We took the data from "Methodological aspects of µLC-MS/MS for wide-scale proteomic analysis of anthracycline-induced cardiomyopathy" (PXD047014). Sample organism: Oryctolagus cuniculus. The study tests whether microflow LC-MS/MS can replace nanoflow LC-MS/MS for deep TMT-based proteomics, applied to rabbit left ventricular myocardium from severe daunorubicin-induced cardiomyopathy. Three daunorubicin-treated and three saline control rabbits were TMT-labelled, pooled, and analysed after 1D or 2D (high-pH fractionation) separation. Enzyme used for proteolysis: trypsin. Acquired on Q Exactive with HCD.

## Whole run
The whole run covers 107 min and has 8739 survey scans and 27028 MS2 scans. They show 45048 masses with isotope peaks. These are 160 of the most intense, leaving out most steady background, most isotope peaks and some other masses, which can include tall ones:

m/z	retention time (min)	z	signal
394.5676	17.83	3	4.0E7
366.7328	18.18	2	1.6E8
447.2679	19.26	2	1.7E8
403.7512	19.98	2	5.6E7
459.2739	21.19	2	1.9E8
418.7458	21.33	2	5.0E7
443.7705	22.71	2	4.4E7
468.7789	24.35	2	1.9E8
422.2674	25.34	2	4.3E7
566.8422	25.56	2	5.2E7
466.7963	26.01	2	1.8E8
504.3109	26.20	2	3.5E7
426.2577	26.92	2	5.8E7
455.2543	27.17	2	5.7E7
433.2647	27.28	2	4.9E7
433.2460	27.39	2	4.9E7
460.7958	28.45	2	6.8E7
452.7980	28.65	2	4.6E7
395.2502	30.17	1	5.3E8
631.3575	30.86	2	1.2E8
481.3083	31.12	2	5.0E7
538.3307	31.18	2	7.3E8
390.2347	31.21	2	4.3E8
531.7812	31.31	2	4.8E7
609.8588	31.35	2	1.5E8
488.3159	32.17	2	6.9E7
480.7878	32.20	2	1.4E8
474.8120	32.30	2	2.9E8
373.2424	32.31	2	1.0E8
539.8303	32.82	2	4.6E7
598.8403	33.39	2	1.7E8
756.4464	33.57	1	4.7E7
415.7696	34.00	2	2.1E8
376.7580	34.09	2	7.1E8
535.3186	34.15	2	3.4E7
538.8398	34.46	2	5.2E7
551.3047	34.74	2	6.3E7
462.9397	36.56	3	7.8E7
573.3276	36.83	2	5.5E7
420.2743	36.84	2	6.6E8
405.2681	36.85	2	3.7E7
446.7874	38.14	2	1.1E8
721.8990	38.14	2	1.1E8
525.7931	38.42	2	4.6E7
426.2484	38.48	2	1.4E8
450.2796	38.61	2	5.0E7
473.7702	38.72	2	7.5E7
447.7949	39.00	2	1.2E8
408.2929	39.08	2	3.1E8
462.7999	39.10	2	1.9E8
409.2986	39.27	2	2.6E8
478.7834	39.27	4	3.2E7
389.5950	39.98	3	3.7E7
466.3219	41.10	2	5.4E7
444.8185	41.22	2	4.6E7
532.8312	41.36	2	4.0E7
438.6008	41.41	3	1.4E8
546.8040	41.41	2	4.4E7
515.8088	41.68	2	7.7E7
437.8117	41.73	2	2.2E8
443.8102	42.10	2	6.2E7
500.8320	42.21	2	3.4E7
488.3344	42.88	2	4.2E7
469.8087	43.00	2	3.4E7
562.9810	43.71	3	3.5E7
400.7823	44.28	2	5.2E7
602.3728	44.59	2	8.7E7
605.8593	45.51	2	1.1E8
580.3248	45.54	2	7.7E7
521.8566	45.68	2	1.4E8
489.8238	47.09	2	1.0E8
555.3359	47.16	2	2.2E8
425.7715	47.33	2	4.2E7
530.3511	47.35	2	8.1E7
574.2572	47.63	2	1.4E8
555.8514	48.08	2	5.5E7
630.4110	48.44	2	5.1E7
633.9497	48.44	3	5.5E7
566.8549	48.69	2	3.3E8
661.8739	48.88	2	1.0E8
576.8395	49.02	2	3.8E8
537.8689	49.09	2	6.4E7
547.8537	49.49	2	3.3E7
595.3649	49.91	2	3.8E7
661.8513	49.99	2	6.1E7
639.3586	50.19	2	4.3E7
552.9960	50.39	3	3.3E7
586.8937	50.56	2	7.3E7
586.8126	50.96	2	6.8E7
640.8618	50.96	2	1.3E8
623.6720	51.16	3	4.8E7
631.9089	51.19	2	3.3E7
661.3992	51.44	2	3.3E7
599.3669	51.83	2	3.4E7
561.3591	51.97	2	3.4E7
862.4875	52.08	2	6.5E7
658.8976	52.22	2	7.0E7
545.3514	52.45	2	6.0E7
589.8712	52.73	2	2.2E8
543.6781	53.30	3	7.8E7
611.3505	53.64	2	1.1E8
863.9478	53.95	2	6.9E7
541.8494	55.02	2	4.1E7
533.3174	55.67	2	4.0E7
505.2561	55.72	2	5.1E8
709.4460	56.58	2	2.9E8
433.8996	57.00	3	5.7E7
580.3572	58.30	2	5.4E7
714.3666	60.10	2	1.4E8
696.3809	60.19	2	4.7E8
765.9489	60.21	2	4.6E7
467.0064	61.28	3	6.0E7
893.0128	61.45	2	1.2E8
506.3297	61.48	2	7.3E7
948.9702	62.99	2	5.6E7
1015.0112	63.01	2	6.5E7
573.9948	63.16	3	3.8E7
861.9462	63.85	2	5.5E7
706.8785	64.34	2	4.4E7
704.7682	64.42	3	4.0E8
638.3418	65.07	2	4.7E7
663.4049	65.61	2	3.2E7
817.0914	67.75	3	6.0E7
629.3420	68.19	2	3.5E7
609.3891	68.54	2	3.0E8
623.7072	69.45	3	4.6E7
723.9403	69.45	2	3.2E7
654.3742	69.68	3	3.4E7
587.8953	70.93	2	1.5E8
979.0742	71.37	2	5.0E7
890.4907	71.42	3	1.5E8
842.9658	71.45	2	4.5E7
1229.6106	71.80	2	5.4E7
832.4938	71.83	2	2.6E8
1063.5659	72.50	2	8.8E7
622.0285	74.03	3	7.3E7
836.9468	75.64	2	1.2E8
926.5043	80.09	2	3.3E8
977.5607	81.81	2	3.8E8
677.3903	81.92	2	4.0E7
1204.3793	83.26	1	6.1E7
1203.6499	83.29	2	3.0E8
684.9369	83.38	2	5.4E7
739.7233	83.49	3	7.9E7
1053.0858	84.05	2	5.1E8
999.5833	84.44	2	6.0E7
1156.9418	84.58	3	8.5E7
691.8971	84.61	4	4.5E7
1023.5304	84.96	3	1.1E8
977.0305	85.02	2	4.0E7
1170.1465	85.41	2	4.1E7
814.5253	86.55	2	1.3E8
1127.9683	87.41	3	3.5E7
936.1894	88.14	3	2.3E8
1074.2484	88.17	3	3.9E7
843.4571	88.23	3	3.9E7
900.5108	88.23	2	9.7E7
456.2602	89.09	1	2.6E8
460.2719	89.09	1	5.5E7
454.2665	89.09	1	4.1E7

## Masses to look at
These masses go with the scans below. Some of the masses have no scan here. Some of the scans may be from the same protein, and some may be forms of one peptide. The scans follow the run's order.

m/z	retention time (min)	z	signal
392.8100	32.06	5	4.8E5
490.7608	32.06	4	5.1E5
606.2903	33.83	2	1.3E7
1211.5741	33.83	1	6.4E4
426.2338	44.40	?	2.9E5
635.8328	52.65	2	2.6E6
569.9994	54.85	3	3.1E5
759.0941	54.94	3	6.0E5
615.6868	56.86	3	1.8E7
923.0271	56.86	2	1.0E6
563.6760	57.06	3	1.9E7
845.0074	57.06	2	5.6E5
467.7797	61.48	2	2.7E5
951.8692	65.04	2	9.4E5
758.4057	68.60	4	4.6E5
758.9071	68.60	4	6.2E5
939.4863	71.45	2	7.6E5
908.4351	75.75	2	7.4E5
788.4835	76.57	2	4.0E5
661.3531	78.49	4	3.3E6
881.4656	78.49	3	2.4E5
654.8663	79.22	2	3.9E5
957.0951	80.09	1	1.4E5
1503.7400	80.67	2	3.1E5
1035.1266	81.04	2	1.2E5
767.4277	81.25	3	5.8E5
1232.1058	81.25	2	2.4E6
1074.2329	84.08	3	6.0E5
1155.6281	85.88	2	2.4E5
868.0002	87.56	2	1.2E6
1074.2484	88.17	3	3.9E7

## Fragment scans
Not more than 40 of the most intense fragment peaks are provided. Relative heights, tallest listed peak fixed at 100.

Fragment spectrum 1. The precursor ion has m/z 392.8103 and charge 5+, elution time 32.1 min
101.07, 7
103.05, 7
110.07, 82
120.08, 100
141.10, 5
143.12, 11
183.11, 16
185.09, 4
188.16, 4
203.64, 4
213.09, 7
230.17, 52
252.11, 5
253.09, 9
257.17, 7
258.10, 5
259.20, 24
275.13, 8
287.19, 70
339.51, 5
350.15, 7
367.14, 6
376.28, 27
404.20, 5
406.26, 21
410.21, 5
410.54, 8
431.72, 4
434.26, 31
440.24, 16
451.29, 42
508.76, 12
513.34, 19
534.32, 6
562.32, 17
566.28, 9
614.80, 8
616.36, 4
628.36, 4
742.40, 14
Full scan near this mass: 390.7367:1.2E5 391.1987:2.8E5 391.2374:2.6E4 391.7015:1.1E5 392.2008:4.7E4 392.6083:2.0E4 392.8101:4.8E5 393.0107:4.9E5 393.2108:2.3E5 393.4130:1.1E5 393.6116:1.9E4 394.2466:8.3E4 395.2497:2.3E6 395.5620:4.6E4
Fragment annotation:
376.28  y1
513.34  y2
257.17  y2 2+
628.36  y3
742.40  y4
440.24  y5 2+
508.76  y6 2+
339.51  y6 3+
566.28  y7 2+
614.80  y8 2+
410.21  y8 3+
287.19  b1
434.26  b2
562.32  b3
431.72  y5-NH3 2+
259.20  a1
406.26  a2
534.32  a3
185.09  PD-CO internal
213.09  PD internal
252.11  HN internal
253.09  DH internal
275.13  HH internal
350.15  PDH internal
367.14  HND internal
101.07  immonium Q
110.07  immonium H
120.08  immonium F
230.17  intact tag
410.54  y8 3+ isotope
Possible sequences:
  (+229.16)-GFQVAPDHHNDHK(+229.16): 99%

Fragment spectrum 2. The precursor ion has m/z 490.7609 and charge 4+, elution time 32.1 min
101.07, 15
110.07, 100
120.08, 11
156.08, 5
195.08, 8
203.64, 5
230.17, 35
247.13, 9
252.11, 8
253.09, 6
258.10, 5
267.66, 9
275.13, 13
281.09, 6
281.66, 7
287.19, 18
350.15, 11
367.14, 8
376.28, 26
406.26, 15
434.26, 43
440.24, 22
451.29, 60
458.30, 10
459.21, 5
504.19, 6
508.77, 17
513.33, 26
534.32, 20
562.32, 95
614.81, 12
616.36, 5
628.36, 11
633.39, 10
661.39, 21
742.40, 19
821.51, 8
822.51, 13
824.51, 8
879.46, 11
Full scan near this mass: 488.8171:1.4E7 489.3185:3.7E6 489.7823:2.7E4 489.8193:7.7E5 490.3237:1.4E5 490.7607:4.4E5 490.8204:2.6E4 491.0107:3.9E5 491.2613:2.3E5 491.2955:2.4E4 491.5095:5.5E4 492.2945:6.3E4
Same neutral mass as scan 1, at another charge and at about the same time. Recurring here: scan 1's b3, y1, y2, y3, y4, y5 2+, y6 2+ and y8 2+.
Fragment annotation:
376.28  y1
513.33  y2
628.36  y3
742.40  y4
879.46  y5
440.24  y5 2+
508.77  y6 2+
614.81  y8 2+
287.19  b1
434.26  b2
562.32  b3
661.39  b4
406.26  a2
534.32  a3
633.39  a4
247.13  HH-CO internal
252.11  HN internal
253.09  DH internal
275.13  HH internal
350.15  PDH internal
367.14  HND internal
504.19  DHHN internal
101.07  immonium Q
110.07  immonium H
120.08  immonium F
230.17  intact tag
Possible sequences:
  (+229.16)-GFQVAPDHHNDHK(+229.16): 99%

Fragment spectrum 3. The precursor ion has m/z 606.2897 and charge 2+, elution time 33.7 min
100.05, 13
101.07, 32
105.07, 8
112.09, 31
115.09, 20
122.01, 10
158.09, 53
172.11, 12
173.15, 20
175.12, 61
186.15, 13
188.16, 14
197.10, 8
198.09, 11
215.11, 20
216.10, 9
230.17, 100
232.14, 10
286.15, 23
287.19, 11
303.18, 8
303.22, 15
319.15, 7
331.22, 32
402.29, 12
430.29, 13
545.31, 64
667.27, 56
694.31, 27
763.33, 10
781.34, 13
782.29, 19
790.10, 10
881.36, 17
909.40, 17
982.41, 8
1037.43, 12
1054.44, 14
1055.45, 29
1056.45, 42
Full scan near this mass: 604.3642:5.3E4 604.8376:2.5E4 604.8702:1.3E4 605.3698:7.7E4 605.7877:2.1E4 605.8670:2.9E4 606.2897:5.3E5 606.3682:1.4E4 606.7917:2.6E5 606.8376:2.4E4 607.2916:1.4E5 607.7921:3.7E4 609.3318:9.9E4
Fragment annotation:
175.12  y1
232.14  y2
303.18  y3
667.27  y6
782.29  y7
881.36  y8
331.22  b1
430.29  b2
545.31  b3
694.31  b4
781.34  b5
909.40  b6
158.09  y1-NH3
215.11  y2-NH3
286.15  y3-NH3
763.33  b5-H2O
303.22  a1
402.29  a2
198.09  SQ-H2O internal
216.10  SQ internal
101.07  immonium Q
112.09  immonium R-NH3
230.17  intact tag
Possible sequences:
  (+229.16)-TVDC(+45.99)SQAGR: 99%

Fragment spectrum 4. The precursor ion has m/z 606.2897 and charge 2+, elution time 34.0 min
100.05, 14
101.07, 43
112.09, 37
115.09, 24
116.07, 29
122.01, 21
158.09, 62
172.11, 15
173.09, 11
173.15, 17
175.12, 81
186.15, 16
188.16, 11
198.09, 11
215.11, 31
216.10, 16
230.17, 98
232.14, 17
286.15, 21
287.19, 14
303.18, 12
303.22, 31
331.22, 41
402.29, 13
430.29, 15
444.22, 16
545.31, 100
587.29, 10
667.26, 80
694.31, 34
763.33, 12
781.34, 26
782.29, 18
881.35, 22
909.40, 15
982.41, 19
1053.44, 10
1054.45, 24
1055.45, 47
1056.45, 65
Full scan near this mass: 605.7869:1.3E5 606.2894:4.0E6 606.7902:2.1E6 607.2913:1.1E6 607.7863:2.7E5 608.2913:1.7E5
Same precursor as scan 3 and at about the same time. Recurring here: scan 3's b4, b5, b6, y1, y2, y3, y6 and y7.
Fragment annotation:
175.12  y1
232.14  y2
303.18  y3
667.26  y6
782.29  y7
331.22  b1
430.29  b2
545.31  b3
694.31  b4
781.34  b5
909.40  b6
158.09  y1-NH3
215.11  y2-NH3
286.15  y3-NH3
763.33  b5-H2O
303.22  a1
402.29  a2
198.09  SQ-H2O internal
216.10  SQ internal
101.07  immonium Q
112.09  immonium R-NH3
230.17  intact tag
Possible sequences:
  (+229.16)-TVDC(+45.99)SQAGR: 99%

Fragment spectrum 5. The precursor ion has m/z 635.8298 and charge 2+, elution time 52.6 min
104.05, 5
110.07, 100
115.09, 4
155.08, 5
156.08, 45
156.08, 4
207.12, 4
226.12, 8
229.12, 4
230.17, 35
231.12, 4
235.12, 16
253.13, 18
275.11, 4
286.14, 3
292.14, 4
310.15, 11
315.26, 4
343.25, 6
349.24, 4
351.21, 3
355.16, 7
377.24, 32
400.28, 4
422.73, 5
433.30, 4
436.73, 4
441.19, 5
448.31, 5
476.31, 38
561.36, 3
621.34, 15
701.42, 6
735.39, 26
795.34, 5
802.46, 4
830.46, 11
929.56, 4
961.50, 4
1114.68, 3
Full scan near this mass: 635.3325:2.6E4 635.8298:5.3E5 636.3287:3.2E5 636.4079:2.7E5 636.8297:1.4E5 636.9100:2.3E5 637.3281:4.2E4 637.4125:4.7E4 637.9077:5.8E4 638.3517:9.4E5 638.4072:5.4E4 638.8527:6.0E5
Fragment annotation:
156.08  y1
253.13  y2
310.15  y3
441.19  y4
795.34  y7
377.24  b1
476.31  b2
701.42  b4
830.46  b5
961.50  b6
235.12  y2-H2O
292.14  y3-H2O
349.24  a1
448.31  a2
802.46  a5
155.08  GP internal
226.12  PQ internal
355.16  PQE internal
104.05  immonium M
110.07  immonium H
230.17  intact tag
Possible sequences:
  (+229.16)-FVPQEMGPH: 99%

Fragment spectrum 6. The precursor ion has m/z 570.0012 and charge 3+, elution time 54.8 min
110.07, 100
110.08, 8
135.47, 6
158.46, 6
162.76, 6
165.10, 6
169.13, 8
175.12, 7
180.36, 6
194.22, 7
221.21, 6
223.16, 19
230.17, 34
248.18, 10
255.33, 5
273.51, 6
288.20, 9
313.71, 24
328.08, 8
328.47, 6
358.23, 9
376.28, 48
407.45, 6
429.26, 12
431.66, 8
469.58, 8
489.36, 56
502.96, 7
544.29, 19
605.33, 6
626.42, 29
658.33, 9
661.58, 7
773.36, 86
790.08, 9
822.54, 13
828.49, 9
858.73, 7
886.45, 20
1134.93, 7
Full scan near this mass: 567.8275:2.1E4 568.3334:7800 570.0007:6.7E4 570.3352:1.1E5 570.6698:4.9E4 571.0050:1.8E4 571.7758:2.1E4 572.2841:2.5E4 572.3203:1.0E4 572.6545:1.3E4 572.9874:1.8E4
Fragment annotation:
376.28  y1
489.36  y2
626.42  y3
313.71  y3 2+
822.54  y5
358.23  b1
429.26  b2
544.29  b3
658.33  b4
773.36  b5
886.45  b6
110.07  immonium H
230.17  intact tag
Possible sequences:
  (+229.16)-QADNDLPVHLK(+229.16): 99%

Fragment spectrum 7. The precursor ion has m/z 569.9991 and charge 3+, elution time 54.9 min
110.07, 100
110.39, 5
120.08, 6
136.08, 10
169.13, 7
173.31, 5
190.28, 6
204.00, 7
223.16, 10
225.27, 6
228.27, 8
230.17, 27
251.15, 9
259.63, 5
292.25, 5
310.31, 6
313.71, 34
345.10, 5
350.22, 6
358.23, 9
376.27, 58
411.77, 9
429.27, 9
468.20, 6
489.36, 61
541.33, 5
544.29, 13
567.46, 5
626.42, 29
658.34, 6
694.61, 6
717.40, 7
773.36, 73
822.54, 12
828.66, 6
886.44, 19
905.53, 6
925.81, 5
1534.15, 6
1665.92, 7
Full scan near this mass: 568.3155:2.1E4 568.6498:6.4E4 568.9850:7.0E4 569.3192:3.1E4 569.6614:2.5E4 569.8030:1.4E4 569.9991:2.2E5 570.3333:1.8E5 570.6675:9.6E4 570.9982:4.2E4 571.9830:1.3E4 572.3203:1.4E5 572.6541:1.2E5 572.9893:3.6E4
Same precursor as scan 6 and at about the same time. Recurring here: scan 6's b4, b5, b6, y1, y2, y3, y3 2+ and y5.
Fragment annotation:
376.27  y1
489.36  y2
626.42  y3
313.71  y3 2+
822.54  y5
411.77  y5 2+
358.23  b1
429.27  b2
544.29  b3
658.34  b4
773.36  b5
886.44  b6
223.16  HL-CO internal
251.15  HL internal
345.10  DND internal
350.22  VHL internal
110.07  immonium H
230.17  intact tag
Possible sequences:
  (+229.16)-QADNDLPVHLK(+229.16): 99%

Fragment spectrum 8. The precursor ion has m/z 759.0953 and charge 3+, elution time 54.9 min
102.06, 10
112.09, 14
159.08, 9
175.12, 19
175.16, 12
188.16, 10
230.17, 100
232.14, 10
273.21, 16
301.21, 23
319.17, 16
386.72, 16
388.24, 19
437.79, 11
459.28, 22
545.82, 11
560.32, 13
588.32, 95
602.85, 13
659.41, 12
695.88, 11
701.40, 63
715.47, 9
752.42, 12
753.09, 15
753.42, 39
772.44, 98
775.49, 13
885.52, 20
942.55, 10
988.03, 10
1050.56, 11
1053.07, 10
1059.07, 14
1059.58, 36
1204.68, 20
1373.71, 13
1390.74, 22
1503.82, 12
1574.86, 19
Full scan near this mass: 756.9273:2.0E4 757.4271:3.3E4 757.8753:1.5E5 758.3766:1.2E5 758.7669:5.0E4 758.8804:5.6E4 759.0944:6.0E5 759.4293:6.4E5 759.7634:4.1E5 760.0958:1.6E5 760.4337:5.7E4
Fragment annotation:
175.12  y1
232.14  y2
319.17  y3
775.49  y5
437.79  y6 2+
545.82  y8 2+
1204.68  y9
602.85  y9 2+
1390.74  y11
695.88  y11 2+
1503.82  y12
752.42  y12 2+
1574.86  y13
988.03  y17 2+
301.21  b1
388.24  b2
459.28  b3
588.32  b4
701.40  b5
772.44  b6
885.52  b7
942.55  b8
659.41  y4-NH3
1373.71  y11-NH3
273.21  a1
560.32  a4
753.09  p-H2O 3+
753.42  p-NH3 3+
159.08  SA internal
102.06  immonium E
112.09  immonium R-NH3
230.17  intact tag
Possible sequences:
  (+229.16)-ASAELALGENSEVVK(+229.16)SGR: 99%

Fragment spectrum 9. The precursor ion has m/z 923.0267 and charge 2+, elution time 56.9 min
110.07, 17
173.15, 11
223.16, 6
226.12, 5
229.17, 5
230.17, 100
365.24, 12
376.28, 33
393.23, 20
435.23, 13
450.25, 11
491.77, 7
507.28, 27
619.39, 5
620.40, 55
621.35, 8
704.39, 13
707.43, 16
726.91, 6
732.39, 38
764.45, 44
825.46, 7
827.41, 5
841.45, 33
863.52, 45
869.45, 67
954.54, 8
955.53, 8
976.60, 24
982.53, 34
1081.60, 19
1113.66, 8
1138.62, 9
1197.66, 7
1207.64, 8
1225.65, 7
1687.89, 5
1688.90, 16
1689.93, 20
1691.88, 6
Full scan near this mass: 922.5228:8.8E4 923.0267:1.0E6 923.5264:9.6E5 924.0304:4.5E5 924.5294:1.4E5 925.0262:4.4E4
Fragment annotation:
376.28  y1
620.40  y3
707.43  y4
764.45  y5
863.52  y6
976.60  y7
1113.66  y8
726.91  y12 2+
393.23  b1
450.25  b2
507.28  b3
732.39  b5
869.45  b6
435.23  b6 2+
982.53  b7
491.77  b7 2+
1081.60  b8
1138.62  b9
1225.65  b10
1207.64  b10-H2O
365.24  a1
704.39  a5
841.45  a6
954.54  a7
1197.66  a10
226.12  PQ internal
110.07  immonium H
230.17  intact tag
Possible sequences:
  (+229.16)-YGGPQHIVGSPFK(+229.16): 99%

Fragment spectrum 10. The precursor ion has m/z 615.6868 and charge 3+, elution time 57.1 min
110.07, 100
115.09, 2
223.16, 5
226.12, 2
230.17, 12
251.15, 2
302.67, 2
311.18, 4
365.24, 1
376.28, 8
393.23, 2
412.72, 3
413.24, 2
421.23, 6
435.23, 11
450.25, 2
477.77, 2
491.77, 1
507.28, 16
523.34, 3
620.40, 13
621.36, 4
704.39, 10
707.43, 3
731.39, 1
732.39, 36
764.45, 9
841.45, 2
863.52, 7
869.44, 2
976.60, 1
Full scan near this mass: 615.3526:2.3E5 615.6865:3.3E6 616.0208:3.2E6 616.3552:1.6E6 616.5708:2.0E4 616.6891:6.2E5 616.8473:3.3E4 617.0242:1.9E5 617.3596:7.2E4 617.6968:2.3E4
Same neutral mass as scan 9, at another charge and at about the same time. Shared peaks include that scan's b6 2+, b7 2+, y1, y3, y4, y5, y6 and y7.
Fragment annotation:
376.28  y1
523.34  y2
620.40  y3
707.43  y4
764.45  y5
863.52  y6
976.60  y7
393.23  b1
450.25  b2
507.28  b3
732.39  b5
869.44  b6
435.23  b6 2+
491.77  b7 2+
365.24  a1
704.39  a5
841.45  a6
223.16  HI-CO internal
226.12  PQ internal
251.15  HI internal
110.07  immonium H
230.17  intact tag
Possible sequences:
  (+229.16)-YGGPQHIVGSPFK(+229.16): 99%

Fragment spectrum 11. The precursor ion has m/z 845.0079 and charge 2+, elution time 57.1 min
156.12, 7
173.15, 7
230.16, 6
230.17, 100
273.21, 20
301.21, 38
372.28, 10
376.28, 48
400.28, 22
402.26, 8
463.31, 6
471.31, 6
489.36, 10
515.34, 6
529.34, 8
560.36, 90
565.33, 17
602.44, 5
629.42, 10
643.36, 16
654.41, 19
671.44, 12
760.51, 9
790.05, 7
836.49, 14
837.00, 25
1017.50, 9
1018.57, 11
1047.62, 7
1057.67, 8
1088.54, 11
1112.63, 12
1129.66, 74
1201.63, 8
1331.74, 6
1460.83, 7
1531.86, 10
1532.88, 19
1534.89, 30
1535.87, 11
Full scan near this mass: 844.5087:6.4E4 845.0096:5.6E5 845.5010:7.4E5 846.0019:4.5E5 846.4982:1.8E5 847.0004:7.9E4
Fragment annotation:
376.28  y1
463.31  y2
560.36  y3
1018.57  y7
301.21  b1
402.26  b2
515.34  b3
671.44  b4
1129.66  b8
565.33  b8 2+
654.41  b4-NH3
1112.63  b8-NH3
273.21  a1
836.49  p-NH3 2+
230.17  intact tag
837.00  p-NH3 2+ isotope
Possible sequences:
  (+229.16)-ATIRPVFDPSK(+229.16): 99%
Apparently also in the isolation window: (+229.16)-AVAGDASESALLK(+229.16) (2+, m/z 845.49): b2 400.28, b3 471.31, y2 489.36, y3 602.44, b5 643.36, y5 760.51, y8 1047.62, b10 1088.54, b11 1201.63

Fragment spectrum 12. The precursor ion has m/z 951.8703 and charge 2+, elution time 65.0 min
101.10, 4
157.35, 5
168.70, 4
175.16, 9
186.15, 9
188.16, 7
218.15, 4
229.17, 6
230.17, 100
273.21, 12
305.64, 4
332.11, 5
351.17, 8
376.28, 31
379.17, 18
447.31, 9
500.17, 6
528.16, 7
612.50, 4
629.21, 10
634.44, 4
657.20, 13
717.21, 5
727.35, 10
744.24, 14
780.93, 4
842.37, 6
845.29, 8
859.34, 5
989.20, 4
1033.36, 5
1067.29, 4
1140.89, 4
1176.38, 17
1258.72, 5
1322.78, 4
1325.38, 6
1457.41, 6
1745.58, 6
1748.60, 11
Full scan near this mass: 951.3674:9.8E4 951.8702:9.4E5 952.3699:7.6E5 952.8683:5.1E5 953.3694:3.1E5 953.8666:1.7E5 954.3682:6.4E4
Fragment annotation:
376.28  y1
447.31  y2
727.35  y4
842.37  y5
379.17  b1
528.16  b2
657.20  b3
744.24  b4
845.29  b5
1176.38  b8
1325.38  b9
351.17  a1
500.17  a2
629.21  a3
332.11  SED internal
230.17  intact tag
Possible sequences:
  (+229.16)-C(+45.99)C(+45.99)ESTSEDC(+45.99)MAK(+229.16): 99%

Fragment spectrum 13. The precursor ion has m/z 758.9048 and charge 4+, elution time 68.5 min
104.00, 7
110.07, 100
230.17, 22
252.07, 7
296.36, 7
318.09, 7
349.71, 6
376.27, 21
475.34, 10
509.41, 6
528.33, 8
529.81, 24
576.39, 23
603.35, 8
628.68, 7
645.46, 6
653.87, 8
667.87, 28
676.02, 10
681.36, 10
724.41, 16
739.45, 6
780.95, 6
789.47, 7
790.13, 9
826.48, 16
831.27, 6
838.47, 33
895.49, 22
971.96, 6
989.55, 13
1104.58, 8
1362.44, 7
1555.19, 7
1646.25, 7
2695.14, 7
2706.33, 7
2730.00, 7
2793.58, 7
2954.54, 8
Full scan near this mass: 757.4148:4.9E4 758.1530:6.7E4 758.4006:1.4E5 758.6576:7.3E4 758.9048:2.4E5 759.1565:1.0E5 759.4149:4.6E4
Fragment annotation:
376.27  y1
475.34  y2
576.39  y3
739.45  y4
826.48  y5
989.55  y6
1104.58  y7
529.81  b6 2+
603.35  b7 2+
667.87  b8 2+
724.41  b9 2+
780.95  b10 2+
838.47  b11 2+
895.49  b12 2+
681.36  b14 3+
110.07  immonium H
230.17  intact tag
Possible sequences:
  (+229.16)-GEAVK(+229.16)DFEIIDNHDYSYTVK(+229.16) at M+2: 50%
  (+229.16)-GEAVK(+229.16)DFEIIDN(+0.98)HDYSYTVK(+229.16) at M+1: 35%

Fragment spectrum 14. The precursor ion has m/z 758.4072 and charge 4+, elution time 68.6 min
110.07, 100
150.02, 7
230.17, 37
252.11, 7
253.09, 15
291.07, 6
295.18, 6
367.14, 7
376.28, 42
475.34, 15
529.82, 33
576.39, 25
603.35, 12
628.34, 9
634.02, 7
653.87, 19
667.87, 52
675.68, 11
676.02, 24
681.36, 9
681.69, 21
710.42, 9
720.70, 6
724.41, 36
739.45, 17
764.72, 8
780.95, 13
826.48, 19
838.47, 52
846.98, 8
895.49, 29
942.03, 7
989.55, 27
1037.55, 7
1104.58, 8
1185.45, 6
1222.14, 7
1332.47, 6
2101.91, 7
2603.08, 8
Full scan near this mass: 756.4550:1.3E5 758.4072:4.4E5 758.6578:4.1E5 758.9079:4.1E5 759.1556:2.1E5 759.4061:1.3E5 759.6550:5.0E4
Fragment annotation:
376.28  y1
475.34  y2
576.39  y3
739.45  y4
826.48  y5
989.55  y6
1104.58  y7
529.82  b6 2+
603.35  b7 2+
667.87  b8 2+
724.41  b9 2+
780.95  b10 2+
838.47  b11 2+
895.49  b12 2+
681.36  b14 3+
764.72  b16 3+
252.11  NH internal
253.09  HD internal
367.14  DNH internal
110.07  immonium H
230.17  intact tag
681.69  b14 3+ isotope
Possible sequences:
  (+229.16)-GEAVK(+229.16)DFEIIDNHDYSYTVK(+229.16): 99%

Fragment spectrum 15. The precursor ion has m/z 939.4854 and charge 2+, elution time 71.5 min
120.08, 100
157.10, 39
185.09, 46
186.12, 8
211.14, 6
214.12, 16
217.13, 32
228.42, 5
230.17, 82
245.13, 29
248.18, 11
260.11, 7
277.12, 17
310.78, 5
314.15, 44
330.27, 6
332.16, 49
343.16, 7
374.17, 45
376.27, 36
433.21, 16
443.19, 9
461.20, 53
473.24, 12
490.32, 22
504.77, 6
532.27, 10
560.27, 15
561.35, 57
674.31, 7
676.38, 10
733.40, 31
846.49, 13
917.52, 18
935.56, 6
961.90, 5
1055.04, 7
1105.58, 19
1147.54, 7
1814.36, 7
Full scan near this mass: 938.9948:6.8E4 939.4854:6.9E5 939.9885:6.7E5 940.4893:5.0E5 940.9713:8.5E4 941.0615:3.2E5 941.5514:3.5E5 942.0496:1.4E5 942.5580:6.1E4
Fragment annotation:
376.27  y1
490.32  y2
561.35  y3
676.38  y4
733.40  y5
846.49  y6
917.52  y7
1105.58  y9
185.09  b2
332.16  b3
461.20  b4
560.27  b5
674.31  b6
314.15  b3-H2O
443.19  b4-H2O
157.10  a2
433.21  a4
532.27  a5
186.12  VN-CO internal
214.12  VN internal
217.13  PF-CO internal
245.13  PF internal
260.11  GMA internal
277.12  FE internal
343.16  EVN internal
374.17  PFE internal
473.24  PFEV internal
120.08  immonium F
230.17  intact tag
Possible sequences:
  SPFEVNVGMALGDANK(+229.16): 99%

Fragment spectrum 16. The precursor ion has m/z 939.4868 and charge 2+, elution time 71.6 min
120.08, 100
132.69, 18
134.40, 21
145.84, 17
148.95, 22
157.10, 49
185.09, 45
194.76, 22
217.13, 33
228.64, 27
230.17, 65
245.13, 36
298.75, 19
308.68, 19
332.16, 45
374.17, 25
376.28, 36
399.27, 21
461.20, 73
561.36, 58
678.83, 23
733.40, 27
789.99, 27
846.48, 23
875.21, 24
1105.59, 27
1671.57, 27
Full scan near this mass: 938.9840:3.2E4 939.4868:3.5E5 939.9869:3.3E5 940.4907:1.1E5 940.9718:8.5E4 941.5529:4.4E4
Same precursor as scan 15 and at about the same time. Shared peaks include that scan's b2, b3, b4, y1, y3, y5, y6 and y9.
Fragment annotation:
376.28  y1
561.36  y3
733.40  y5
846.48  y6
1105.59  y9
185.09  b2
332.16  b3
461.20  b4
157.10  a2
217.13  PF-CO internal
245.13  PF internal
374.17  PFE internal
120.08  immonium F
230.17  intact tag
Possible sequences:
  SPFEVNVGMALGDANK(+229.16): 99%

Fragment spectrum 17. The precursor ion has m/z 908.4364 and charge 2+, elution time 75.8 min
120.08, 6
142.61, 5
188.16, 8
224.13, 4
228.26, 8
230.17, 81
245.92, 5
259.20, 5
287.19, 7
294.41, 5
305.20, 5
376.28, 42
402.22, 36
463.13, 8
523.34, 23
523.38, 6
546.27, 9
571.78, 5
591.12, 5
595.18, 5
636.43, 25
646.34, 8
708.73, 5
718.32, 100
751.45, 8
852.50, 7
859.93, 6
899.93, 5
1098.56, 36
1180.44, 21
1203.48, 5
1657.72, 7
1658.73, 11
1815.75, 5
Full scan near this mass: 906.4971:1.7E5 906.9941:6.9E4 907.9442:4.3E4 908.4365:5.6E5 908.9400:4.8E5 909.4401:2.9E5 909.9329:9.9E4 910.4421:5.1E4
Fragment annotation:
376.28  y1
523.34  y2
636.43  y3
751.45  y4
852.50  y5
1098.56  y7
287.19  b1
402.22  b2
546.27  b4
718.32  b6
1180.44  b10
259.20  a1
463.13  DPC(+45.99)T internal
120.08  immonium F
230.17  intact tag
Possible sequences:
  (+229.16)-GDGSGDPC(+45.99)TDLFK(+229.16): 99%

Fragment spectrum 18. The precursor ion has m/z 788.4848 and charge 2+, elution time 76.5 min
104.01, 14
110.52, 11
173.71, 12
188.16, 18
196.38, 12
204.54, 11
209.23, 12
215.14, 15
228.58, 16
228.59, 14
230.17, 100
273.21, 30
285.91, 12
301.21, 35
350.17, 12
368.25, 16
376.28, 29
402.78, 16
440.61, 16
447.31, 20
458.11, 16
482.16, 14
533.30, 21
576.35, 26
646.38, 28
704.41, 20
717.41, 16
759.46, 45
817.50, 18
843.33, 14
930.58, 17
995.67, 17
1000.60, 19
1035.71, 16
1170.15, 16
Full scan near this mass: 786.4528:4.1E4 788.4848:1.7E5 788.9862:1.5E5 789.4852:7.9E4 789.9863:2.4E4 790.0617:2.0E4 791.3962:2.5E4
Fragment annotation:
376.28  y1
447.31  y2
576.35  y3
704.41  y4
817.50  y5
930.58  y6
301.21  b1
533.30  b3
646.38  b4
759.46  b5
1000.60  b7
273.21  a1
215.14  TI internal
230.17  intact tag
Possible sequences:
  (+229.16)-AMTILLQEAK(+229.16): 99%

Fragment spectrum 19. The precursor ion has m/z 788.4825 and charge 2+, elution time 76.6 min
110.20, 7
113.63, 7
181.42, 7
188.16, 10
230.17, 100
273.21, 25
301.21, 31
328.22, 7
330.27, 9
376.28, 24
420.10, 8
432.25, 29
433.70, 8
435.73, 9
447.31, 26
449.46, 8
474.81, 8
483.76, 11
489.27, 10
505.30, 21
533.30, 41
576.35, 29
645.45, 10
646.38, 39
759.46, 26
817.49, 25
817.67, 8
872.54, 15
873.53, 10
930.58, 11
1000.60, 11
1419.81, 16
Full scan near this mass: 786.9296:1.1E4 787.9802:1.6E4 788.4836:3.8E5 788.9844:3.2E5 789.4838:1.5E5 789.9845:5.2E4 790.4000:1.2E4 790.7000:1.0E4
The same precursor as scan 18 and at about the same time. Shared peaks include scan 18's b4, b5, b7, y1, y2, y3, y5 and y6.
Fragment annotation:
376.28  y1
447.31  y2
576.35  y3
817.49  y5
930.58  y6
301.21  b1
432.25  b2
533.30  b3
646.38  b4
759.46  b5
872.54  b6
1000.60  b7
273.21  a1
505.30  a3
328.22  TIL internal
230.17  intact tag
Possible sequences:
  (+229.16)-AMTILLQEAK(+229.16): 99%

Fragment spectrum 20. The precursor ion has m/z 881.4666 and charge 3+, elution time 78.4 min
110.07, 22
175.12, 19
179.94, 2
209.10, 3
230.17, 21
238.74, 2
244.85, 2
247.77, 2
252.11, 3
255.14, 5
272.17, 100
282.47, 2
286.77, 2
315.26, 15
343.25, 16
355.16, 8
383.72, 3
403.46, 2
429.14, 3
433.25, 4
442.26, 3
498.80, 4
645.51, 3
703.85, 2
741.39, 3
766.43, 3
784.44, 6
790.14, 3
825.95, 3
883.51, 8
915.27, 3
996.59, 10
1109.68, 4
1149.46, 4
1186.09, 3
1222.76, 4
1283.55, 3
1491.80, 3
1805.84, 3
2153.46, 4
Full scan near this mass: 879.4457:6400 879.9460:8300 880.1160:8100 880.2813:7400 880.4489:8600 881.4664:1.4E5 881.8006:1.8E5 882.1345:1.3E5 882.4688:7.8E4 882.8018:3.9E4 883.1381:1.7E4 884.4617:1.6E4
Fragment annotation:
175.12  y1
272.17  y2
741.39  y7
1283.55  y12
343.25  b1
784.44  b5
883.51  b6
996.59  b7
1109.68  b8
1222.76  b9
825.95  b13 2+
255.14  y2-NH3
766.43  b5-H2O
315.26  a1
209.10  HA internal
252.11  HN internal
355.16  PEQ internal
429.14  HAC(+45.99)A internal
110.07  immonium H
230.17  intact tag
Possible sequences:
  (+229.16)-IPEQSVLLLHAC(+45.99)AHNPTGVDPR: 99%

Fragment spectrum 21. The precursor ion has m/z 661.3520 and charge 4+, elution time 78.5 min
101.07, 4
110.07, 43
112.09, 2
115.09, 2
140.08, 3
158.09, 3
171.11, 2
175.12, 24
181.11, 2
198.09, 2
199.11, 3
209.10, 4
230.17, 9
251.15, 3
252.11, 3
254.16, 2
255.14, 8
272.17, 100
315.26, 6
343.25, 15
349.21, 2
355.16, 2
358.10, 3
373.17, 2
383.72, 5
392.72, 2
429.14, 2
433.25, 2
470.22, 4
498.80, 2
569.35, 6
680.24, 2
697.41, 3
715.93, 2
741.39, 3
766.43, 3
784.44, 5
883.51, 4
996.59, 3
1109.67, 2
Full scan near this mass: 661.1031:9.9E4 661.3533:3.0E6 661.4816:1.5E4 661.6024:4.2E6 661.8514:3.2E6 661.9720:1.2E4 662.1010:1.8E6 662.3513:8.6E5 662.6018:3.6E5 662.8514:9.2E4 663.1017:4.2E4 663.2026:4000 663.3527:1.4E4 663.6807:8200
The same neutral mass as scan 20, in a different charge state and at about the same time. The peaks in common include that scan's b1, b5, b6, b7, b8, y1, y2 and y7.
Fragment annotation:
175.12  y1
272.17  y2
741.39  y7
343.25  b1
569.35  b3
697.41  b4
784.44  b5
883.51  b6
996.59  b7
1109.67  b8
715.93  b11 2+
158.09  y1-NH3
254.16  y2-H2O
255.14  y2-NH3
766.43  b5-H2O
315.26  a1
171.11  PT-CO internal
181.11  HA-CO internal
199.11  PT internal
209.10  HA internal
251.15  LH internal
252.11  HN internal
355.16  PEQ internal
358.10  HAC(+45.99) internal
373.17  TGVD internal
429.14  HAC(+45.99)A internal
470.22  PTGVD internal
101.07  immonium Q
110.07  immonium H
112.09  immonium R-NH3
230.17  intact tag
Possible sequences:
  (+229.16)-IPEQSVLLLHAC(+45.99)AHNPTGVDPR: 99%

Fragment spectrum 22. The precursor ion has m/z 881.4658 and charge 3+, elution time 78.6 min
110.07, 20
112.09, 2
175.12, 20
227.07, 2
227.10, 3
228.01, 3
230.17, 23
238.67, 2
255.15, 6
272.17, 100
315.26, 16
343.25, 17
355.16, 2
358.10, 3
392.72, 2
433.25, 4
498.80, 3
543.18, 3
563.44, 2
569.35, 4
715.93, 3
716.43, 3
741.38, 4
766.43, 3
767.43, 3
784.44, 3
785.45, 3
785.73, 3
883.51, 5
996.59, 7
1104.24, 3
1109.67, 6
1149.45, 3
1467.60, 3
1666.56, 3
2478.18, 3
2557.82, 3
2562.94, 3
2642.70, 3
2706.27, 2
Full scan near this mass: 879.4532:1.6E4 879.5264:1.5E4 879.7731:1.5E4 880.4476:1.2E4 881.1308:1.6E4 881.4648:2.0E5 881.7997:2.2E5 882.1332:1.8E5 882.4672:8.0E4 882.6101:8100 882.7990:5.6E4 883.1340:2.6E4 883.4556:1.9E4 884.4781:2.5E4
The same precursor as scan 20 and at about the same time. Recurring here: that scan's b1, b5, b6, b7, b8, y1, y2 and y7.
Fragment annotation:
175.12  y1
272.17  y2
741.38  y7
343.25  b1
569.35  b3
784.44  b5
883.51  b6
996.59  b7
1109.67  b8
715.93  b11 2+
255.15  y2-NH3
766.43  b5-H2O
767.43  b5-NH3
315.26  a1
227.10  PE internal
355.16  PEQ internal
358.10  HAC(+45.99) internal
110.07  immonium H
112.09  immonium R-NH3
230.17  intact tag
716.43  b11 2+ isotope
Possible sequences:
  (+229.16)-IPEQSVLLLHAC(+45.99)AHNPTGVDPR: 90%

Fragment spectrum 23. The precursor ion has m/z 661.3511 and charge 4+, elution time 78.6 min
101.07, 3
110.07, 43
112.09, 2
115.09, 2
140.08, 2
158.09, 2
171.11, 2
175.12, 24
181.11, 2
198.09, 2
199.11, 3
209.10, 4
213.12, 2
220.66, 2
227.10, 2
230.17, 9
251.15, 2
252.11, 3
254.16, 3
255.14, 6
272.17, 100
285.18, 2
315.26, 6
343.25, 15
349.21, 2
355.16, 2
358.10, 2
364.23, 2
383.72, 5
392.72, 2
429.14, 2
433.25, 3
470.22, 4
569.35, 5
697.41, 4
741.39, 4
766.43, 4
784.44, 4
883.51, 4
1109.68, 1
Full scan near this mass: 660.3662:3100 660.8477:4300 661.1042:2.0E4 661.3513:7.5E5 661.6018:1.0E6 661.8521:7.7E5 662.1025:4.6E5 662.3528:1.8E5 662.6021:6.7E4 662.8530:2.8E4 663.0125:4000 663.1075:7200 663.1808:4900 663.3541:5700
Same neutral mass as scan 22, in a different charge state and at about the same time. Shared peaks include scan 22's b1, b3, b5, b6, b8, y1, y2 and y7.
Fragment annotation:
175.12  y1
272.17  y2
741.39  y7
343.25  b1
569.35  b3
697.41  b4
784.44  b5
883.51  b6
1109.68  b8
158.09  y1-NH3
254.16  y2-H2O
255.14  y2-NH3
766.43  b5-H2O
315.26  a1
171.11  PT-CO internal
181.11  HA-CO internal
199.11  PT internal
209.10  HA internal
227.10  PE internal
251.15  LH internal
252.11  HN internal
355.16  PEQ internal
358.10  HAC(+45.99) internal
364.23  LLH internal
429.14  HAC(+45.99)A internal
470.22  PTGVD internal
101.07  immonium Q
110.07  immonium H
112.09  immonium R-NH3
230.17  intact tag
Possible sequences:
  (+229.16)-IPEQSVLLLHAC(+45.99)AHNPTGVDPR: 90%

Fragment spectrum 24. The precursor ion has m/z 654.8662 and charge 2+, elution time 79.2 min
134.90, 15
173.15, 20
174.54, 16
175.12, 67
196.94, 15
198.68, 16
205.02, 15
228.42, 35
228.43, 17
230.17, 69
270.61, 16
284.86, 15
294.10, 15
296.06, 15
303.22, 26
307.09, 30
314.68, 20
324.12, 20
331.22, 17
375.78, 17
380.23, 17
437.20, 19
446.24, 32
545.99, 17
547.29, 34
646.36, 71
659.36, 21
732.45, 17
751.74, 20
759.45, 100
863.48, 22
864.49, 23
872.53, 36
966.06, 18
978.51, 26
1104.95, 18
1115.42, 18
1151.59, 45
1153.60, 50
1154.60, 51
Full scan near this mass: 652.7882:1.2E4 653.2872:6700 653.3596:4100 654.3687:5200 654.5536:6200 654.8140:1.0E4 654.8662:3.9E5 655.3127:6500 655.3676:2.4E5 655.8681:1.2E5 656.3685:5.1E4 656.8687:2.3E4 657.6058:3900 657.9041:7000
Fragment annotation:
175.12  y1
324.12  y2
437.20  y3
863.48  y7
978.51  y8
331.22  b1
446.24  b2
547.29  b3
646.36  b4
759.45  b5
872.53  b6
307.09  y2-NH3
303.22  a1
230.17  intact tag
864.49  y7 isotope
Possible sequences:
  (+229.16)-TDTVLILC(+45.99)R: 99%

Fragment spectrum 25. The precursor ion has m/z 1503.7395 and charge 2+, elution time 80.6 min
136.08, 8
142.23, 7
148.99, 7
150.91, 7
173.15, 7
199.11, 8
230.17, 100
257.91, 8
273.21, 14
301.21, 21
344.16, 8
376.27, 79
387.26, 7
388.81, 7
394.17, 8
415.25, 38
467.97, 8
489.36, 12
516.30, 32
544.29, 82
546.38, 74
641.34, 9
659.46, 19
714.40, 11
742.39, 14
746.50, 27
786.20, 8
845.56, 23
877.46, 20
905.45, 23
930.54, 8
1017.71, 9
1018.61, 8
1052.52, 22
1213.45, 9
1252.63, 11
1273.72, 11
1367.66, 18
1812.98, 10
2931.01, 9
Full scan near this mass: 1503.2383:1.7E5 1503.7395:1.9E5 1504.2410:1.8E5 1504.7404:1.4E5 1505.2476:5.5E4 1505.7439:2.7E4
Fragment annotation:
376.27  y1
489.36  y2
546.38  y3
659.46  y4
746.50  y5
845.56  y6
1273.72  y11
301.21  b1
415.25  b2
544.29  b3
641.34  b4
742.39  b5
905.45  b6
1052.52  b7
1252.63  b9
1367.66  b10
273.21  a1
387.26  a2
516.30  a3
714.40  a5
877.46  a6
199.11  PT internal
136.08  immonium Y
230.17  intact tag
Possible sequences:
  (+229.16)-ANEPTYFTVDC(+45.99)SEAGQGDVSIGIK(+229.16) at M+1: 99%

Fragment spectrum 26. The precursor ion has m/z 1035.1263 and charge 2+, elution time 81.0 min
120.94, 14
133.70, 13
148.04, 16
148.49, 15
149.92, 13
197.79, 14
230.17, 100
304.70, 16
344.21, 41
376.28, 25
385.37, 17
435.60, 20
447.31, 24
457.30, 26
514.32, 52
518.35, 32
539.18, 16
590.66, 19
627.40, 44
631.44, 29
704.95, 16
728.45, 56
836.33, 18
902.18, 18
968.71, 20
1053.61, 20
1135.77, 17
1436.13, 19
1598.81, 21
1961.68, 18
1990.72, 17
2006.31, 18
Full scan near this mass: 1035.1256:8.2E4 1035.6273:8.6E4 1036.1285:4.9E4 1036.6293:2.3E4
Fragment annotation:
376.28  y1
447.31  y2
518.35  y3
631.44  y4
344.21  b1
457.30  b2
514.32  b3
627.40  b4
728.45  b5
1053.61  b8
230.17  intact tag
Possible sequences:
  (+229.16)-NLGLTPLDQGSLLAAK(+229.16): 99%

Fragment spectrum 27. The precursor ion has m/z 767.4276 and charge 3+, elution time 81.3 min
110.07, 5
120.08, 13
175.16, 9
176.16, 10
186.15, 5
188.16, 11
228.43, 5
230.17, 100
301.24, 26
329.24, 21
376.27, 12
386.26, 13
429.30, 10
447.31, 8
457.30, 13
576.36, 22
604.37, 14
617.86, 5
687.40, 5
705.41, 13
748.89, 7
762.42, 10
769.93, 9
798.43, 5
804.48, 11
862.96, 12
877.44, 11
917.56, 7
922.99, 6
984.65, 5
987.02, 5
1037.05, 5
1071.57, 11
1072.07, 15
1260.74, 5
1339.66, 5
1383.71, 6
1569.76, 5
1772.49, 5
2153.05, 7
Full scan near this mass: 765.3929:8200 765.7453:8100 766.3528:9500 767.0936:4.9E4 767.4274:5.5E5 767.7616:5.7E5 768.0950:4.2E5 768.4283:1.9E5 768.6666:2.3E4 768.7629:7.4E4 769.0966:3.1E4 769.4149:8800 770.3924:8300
Fragment annotation:
376.27  y1
447.31  y2
576.36  y3
762.42  y5
877.44  y6
617.86  y7 2+
1383.71  y8
748.89  y9 2+
798.43  y10 2+
329.24  b1
386.26  b2
457.30  b3
604.37  b4
705.41  b5
804.48  b6
917.56  b7
769.93  b10 2+
862.96  b12 2+
687.40  b5-H2O
301.24  a1
429.30  a3
120.08  immonium F
230.17  intact tag
Possible sequences:
  (+229.16)-VGAFTVIC(+45.99)K(+229.16)DADEAK(+229.16): 99%

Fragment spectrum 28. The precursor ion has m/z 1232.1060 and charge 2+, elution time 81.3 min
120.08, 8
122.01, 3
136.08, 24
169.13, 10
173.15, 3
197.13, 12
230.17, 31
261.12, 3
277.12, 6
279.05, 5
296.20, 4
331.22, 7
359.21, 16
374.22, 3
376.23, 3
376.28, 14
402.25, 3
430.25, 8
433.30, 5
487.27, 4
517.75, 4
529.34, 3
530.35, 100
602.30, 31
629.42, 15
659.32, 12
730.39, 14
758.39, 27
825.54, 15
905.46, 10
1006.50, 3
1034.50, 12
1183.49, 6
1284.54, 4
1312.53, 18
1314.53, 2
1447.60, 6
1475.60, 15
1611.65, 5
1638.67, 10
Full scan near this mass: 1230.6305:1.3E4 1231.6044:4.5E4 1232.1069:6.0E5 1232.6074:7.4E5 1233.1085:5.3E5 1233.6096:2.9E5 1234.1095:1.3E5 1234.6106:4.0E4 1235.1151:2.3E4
Fragment annotation:
376.28  y1
433.30  y2
530.35  y3
629.42  y4
825.54  y6
359.21  b1
430.25  b2
487.27  b3
602.30  b4
659.32  b5
758.39  b6
905.46  b7
1034.50  b8
1183.49  b9
1312.53  b10
1475.60  b11
1638.67  b12
331.22  a1
402.25  a2
730.39  a6
1006.50  a8
1284.54  a10
1447.60  a11
169.13  PV-CO internal
197.13  PV internal
261.12  YP internal
277.12  FE internal
279.05  EC(+45.99) internal
296.20  PVV internal
120.08  immonium F
136.08  immonium Y
230.17  intact tag
Possible sequences:
  (+229.16)-EAGDGVFEC(+45.99)EYYPVVPGK(+229.16): 99%

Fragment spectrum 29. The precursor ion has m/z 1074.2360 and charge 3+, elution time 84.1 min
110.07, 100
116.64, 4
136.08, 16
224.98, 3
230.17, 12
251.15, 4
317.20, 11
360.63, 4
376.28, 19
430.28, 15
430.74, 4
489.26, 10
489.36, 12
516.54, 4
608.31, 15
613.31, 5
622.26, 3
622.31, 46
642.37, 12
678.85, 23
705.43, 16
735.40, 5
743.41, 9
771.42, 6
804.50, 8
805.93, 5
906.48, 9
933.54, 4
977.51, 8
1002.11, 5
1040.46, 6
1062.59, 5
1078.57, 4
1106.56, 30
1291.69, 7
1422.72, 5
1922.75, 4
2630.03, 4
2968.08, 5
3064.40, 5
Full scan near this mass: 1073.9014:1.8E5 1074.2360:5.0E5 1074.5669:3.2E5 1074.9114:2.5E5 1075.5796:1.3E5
Fragment annotation:
376.28  y1
489.36  y2
705.43  y4
804.50  y5
933.54  y6
1062.59  y7
1291.69  y9
1422.72  y10
317.20  b1
430.28  b2
642.37  b4
743.41  b5
906.48  b6
977.51  b7
1106.56  b8
622.31  b9 2+
678.85  b10 2+
735.40  b11 2+
613.31  b9-H2O 2+
251.15  HL internal
110.07  immonium H
136.08  immonium Y
230.17  intact tag
Possible sequences:
  (+229.16)-SIPDTYAEHLIASGLMTQEEVSEIK(+229.16) at M+1: 99%

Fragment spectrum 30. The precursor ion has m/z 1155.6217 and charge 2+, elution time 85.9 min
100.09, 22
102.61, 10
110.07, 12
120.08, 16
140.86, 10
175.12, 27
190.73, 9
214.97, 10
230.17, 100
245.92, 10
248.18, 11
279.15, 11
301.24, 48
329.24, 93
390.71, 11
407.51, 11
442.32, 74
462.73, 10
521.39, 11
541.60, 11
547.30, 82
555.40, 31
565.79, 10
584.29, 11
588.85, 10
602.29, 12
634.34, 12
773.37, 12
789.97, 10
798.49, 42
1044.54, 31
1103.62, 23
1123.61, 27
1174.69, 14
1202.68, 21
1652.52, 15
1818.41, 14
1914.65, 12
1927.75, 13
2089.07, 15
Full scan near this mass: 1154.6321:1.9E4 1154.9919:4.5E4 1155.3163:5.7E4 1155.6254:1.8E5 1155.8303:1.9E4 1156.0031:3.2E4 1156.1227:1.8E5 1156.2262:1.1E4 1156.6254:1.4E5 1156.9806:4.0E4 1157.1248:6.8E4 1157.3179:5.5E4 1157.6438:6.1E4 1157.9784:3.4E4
Fragment annotation:
175.12  y1
329.24  b1
442.32  b2
555.40  b3
798.49  b5
1103.62  b8
1202.68  b9
547.30  y5-CH4SO
1044.54  y10-CH4SO
301.24  a1
1174.69  a9
120.08  immonium F
230.17  intact tag
Possible sequences:
  (+229.16)-VILQDFTGVPSVVDFAAM(+15.99)R: 90%

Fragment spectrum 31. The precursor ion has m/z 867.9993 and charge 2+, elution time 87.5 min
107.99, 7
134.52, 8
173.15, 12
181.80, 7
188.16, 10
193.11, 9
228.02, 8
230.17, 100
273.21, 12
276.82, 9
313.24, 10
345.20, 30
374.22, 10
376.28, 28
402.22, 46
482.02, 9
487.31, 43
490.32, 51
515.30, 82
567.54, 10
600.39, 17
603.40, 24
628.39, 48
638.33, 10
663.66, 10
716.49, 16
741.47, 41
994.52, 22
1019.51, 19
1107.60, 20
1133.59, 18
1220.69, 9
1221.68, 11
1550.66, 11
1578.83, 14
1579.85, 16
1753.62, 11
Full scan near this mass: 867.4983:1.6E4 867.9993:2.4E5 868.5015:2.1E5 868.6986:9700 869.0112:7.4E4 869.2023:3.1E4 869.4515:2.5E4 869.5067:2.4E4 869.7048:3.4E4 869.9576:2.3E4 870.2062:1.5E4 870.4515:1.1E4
Fragment annotation:
376.28  y1
490.32  y2
603.40  y3
716.49  y4
994.52  y6
1107.60  y7
1220.69  y8
345.20  b1
402.22  b2
515.30  b3
628.39  b4
741.47  b5
1019.51  b7
374.22  a2
487.31  a3
600.39  a4
230.17  intact tag
Possible sequences:
  (+229.16)-DGIILC(+45.99)ELINK(+229.16): 99%

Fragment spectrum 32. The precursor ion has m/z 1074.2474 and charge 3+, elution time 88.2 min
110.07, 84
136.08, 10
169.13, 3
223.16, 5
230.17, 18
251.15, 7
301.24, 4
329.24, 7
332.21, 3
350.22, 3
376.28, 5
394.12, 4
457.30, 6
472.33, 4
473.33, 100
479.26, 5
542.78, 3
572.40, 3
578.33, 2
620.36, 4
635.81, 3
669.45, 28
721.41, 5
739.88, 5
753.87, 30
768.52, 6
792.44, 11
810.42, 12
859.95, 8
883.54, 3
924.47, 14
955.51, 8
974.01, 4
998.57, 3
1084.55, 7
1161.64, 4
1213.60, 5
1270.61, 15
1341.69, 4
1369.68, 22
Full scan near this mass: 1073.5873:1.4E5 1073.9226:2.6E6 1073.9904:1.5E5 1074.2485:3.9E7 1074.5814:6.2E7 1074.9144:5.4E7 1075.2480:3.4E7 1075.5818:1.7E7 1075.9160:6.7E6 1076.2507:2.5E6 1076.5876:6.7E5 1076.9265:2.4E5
Fragment annotation:
376.28  y1
473.33  y2
572.40  y3
669.45  y4
768.52  y5
883.54  y6
998.57  y7
1161.64  y8
329.24  b1
457.30  b2
620.36  b3
721.41  b4
792.44  b5
955.51  b6
1084.55  b7
1213.60  b8
1270.61  b9
1369.68  b10
753.87  b11 2+
810.42  b12 2+
859.95  b13 2+
924.47  b14 2+
974.01  b15 2+
301.24  a1
1341.69  a10
223.16  HL-CO internal
251.15  HL internal
350.22  VHL internal
394.12  YDD internal
479.26  HLVE internal
110.07  immonium H
136.08  immonium Y
230.17  intact tag
Possible sequences:
  (+229.16)-VQYTAYEEGVHLVEVLYDDVPVPK(+229.16): 99%

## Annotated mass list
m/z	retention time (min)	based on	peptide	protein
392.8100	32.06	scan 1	(+229.16)-GFQVAPDHHNDHK(+229.16)	ACO1
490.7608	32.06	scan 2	(+229.16)-GFQVAPDHHNDHK(+229.16)	ACO1
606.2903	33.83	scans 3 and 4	(+229.16)-TVDC(+45.99)SQAGR	FLNC
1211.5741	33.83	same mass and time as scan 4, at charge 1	(+229.16)-TVDC(+45.99)SQAGR	FLNC
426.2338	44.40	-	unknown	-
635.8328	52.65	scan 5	(+229.16)-FVPQEMGPH	FLNC
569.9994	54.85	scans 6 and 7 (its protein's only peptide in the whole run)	(+229.16)-QADNDLPVHLK(+229.16)	COX7A1 (rests on one peptide)
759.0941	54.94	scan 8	(+229.16)-ASAELALGENSEVVK(+229.16)SGR	GOT2
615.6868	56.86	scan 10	(+229.16)-YGGPQHIVGSPFK(+229.16)	FLNC
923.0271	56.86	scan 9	(+229.16)-YGGPQHIVGSPFK(+229.16)	FLNC
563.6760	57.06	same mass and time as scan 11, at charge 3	(+229.16)-ATIRPVFDPSK(+229.16)	FLNC
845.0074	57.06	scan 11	(+229.16)-ATIRPVFDPSK(+229.16)	FLNC
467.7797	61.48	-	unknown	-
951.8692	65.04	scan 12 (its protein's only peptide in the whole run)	(+229.16)-C(+45.99)C(+45.99)ESTSEDC(+45.99)MAK(+229.16)	GC (rests on one peptide)
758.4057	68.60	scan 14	(+229.16)-GEAVK(+229.16)DFEIIDNHDYSYTVK(+229.16)	FLNC
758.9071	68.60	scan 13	(+229.16)-GEAVK(+229.16)DFEIIDNHDYSYTVK(+229.16) at M+2 (uncertain)	FLNC
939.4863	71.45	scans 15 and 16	SPFEVNVGMALGDANK(+229.16)	FLNC
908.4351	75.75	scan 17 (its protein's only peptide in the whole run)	(+229.16)-GDGSGDPC(+45.99)TDLFK(+229.16)	TRIAP1 (rests on one peptide)
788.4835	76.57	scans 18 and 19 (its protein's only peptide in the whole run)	(+229.16)-AMTILLQEAK(+229.16)	ADAR (rests on one peptide)
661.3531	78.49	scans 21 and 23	(+229.16)-IPEQSVLLLHAC(+45.99)AHNPTGVDPR	GOT2
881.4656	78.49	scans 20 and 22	(+229.16)-IPEQSVLLLHAC(+45.99)AHNPTGVDPR	GOT2
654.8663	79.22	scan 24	(+229.16)-TDTVLILC(+45.99)R	Calcyclin-binding protein (A0A5F9CF19)
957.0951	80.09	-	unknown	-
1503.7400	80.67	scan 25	(+229.16)-ANEPTYFTVDC(+45.99)SEAGQGDVSIGIK(+229.16) at M+1	FLNC
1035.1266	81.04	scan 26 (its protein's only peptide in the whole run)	(+229.16)-NLGLTPLDQGSLLAAK(+229.16)	STEAP4 (rests on one peptide)
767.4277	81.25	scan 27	(+229.16)-VGAFTVIC(+45.99)K(+229.16)DADEAK(+229.16)	GOT2
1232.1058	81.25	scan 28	(+229.16)-EAGDGVFEC(+45.99)EYYPVVPGK(+229.16)	FLNC
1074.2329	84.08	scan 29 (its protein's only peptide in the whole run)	(+229.16)-SIPDTYAEHLIASGLMTQEEVSEIK(+229.16) at M+1	DHTKD1 (rests on one peptide)
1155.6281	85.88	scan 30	(+229.16)-VILQDFTGVPSVVDFAAM(+15.99)R	ACO1
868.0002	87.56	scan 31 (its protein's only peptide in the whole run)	(+229.16)-DGIILC(+45.99)ELINK(+229.16)	CNN3 (rests on one peptide)
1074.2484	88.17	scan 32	(+229.16)-VQYTAYEEGVHLVEVLYDDVPVPK(+229.16)	FLNC

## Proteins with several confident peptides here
- Scans 1, 2 and 30: 2 peptides of Cytoplasmic aconitate hydratase (ACO1, Q01059). These scans cover residues 83-101 and 401-413 of its 889 residues.
- Scans 3, 4, 5, 9, 10, 11, 13, 14, 15, 16, 25, 28 and 32: 9 peptides of Filamin C (FLNC, A0A5F9DNN5). These scans cover residues 265-280, 430-447, 684-707, 815-834, 1050-1060, 1217-1240, 1369-1377, 2181-2189 and 2480-2492 of its 2628 residues.
- Scans 8, 20, 21, 22, 23 and 27: 3 peptides of Aspartate aminotransferase, mitochondrial (GOT2, P12345). These scans cover residues 108-125, 201-222 and 288-302 of its 430 residues.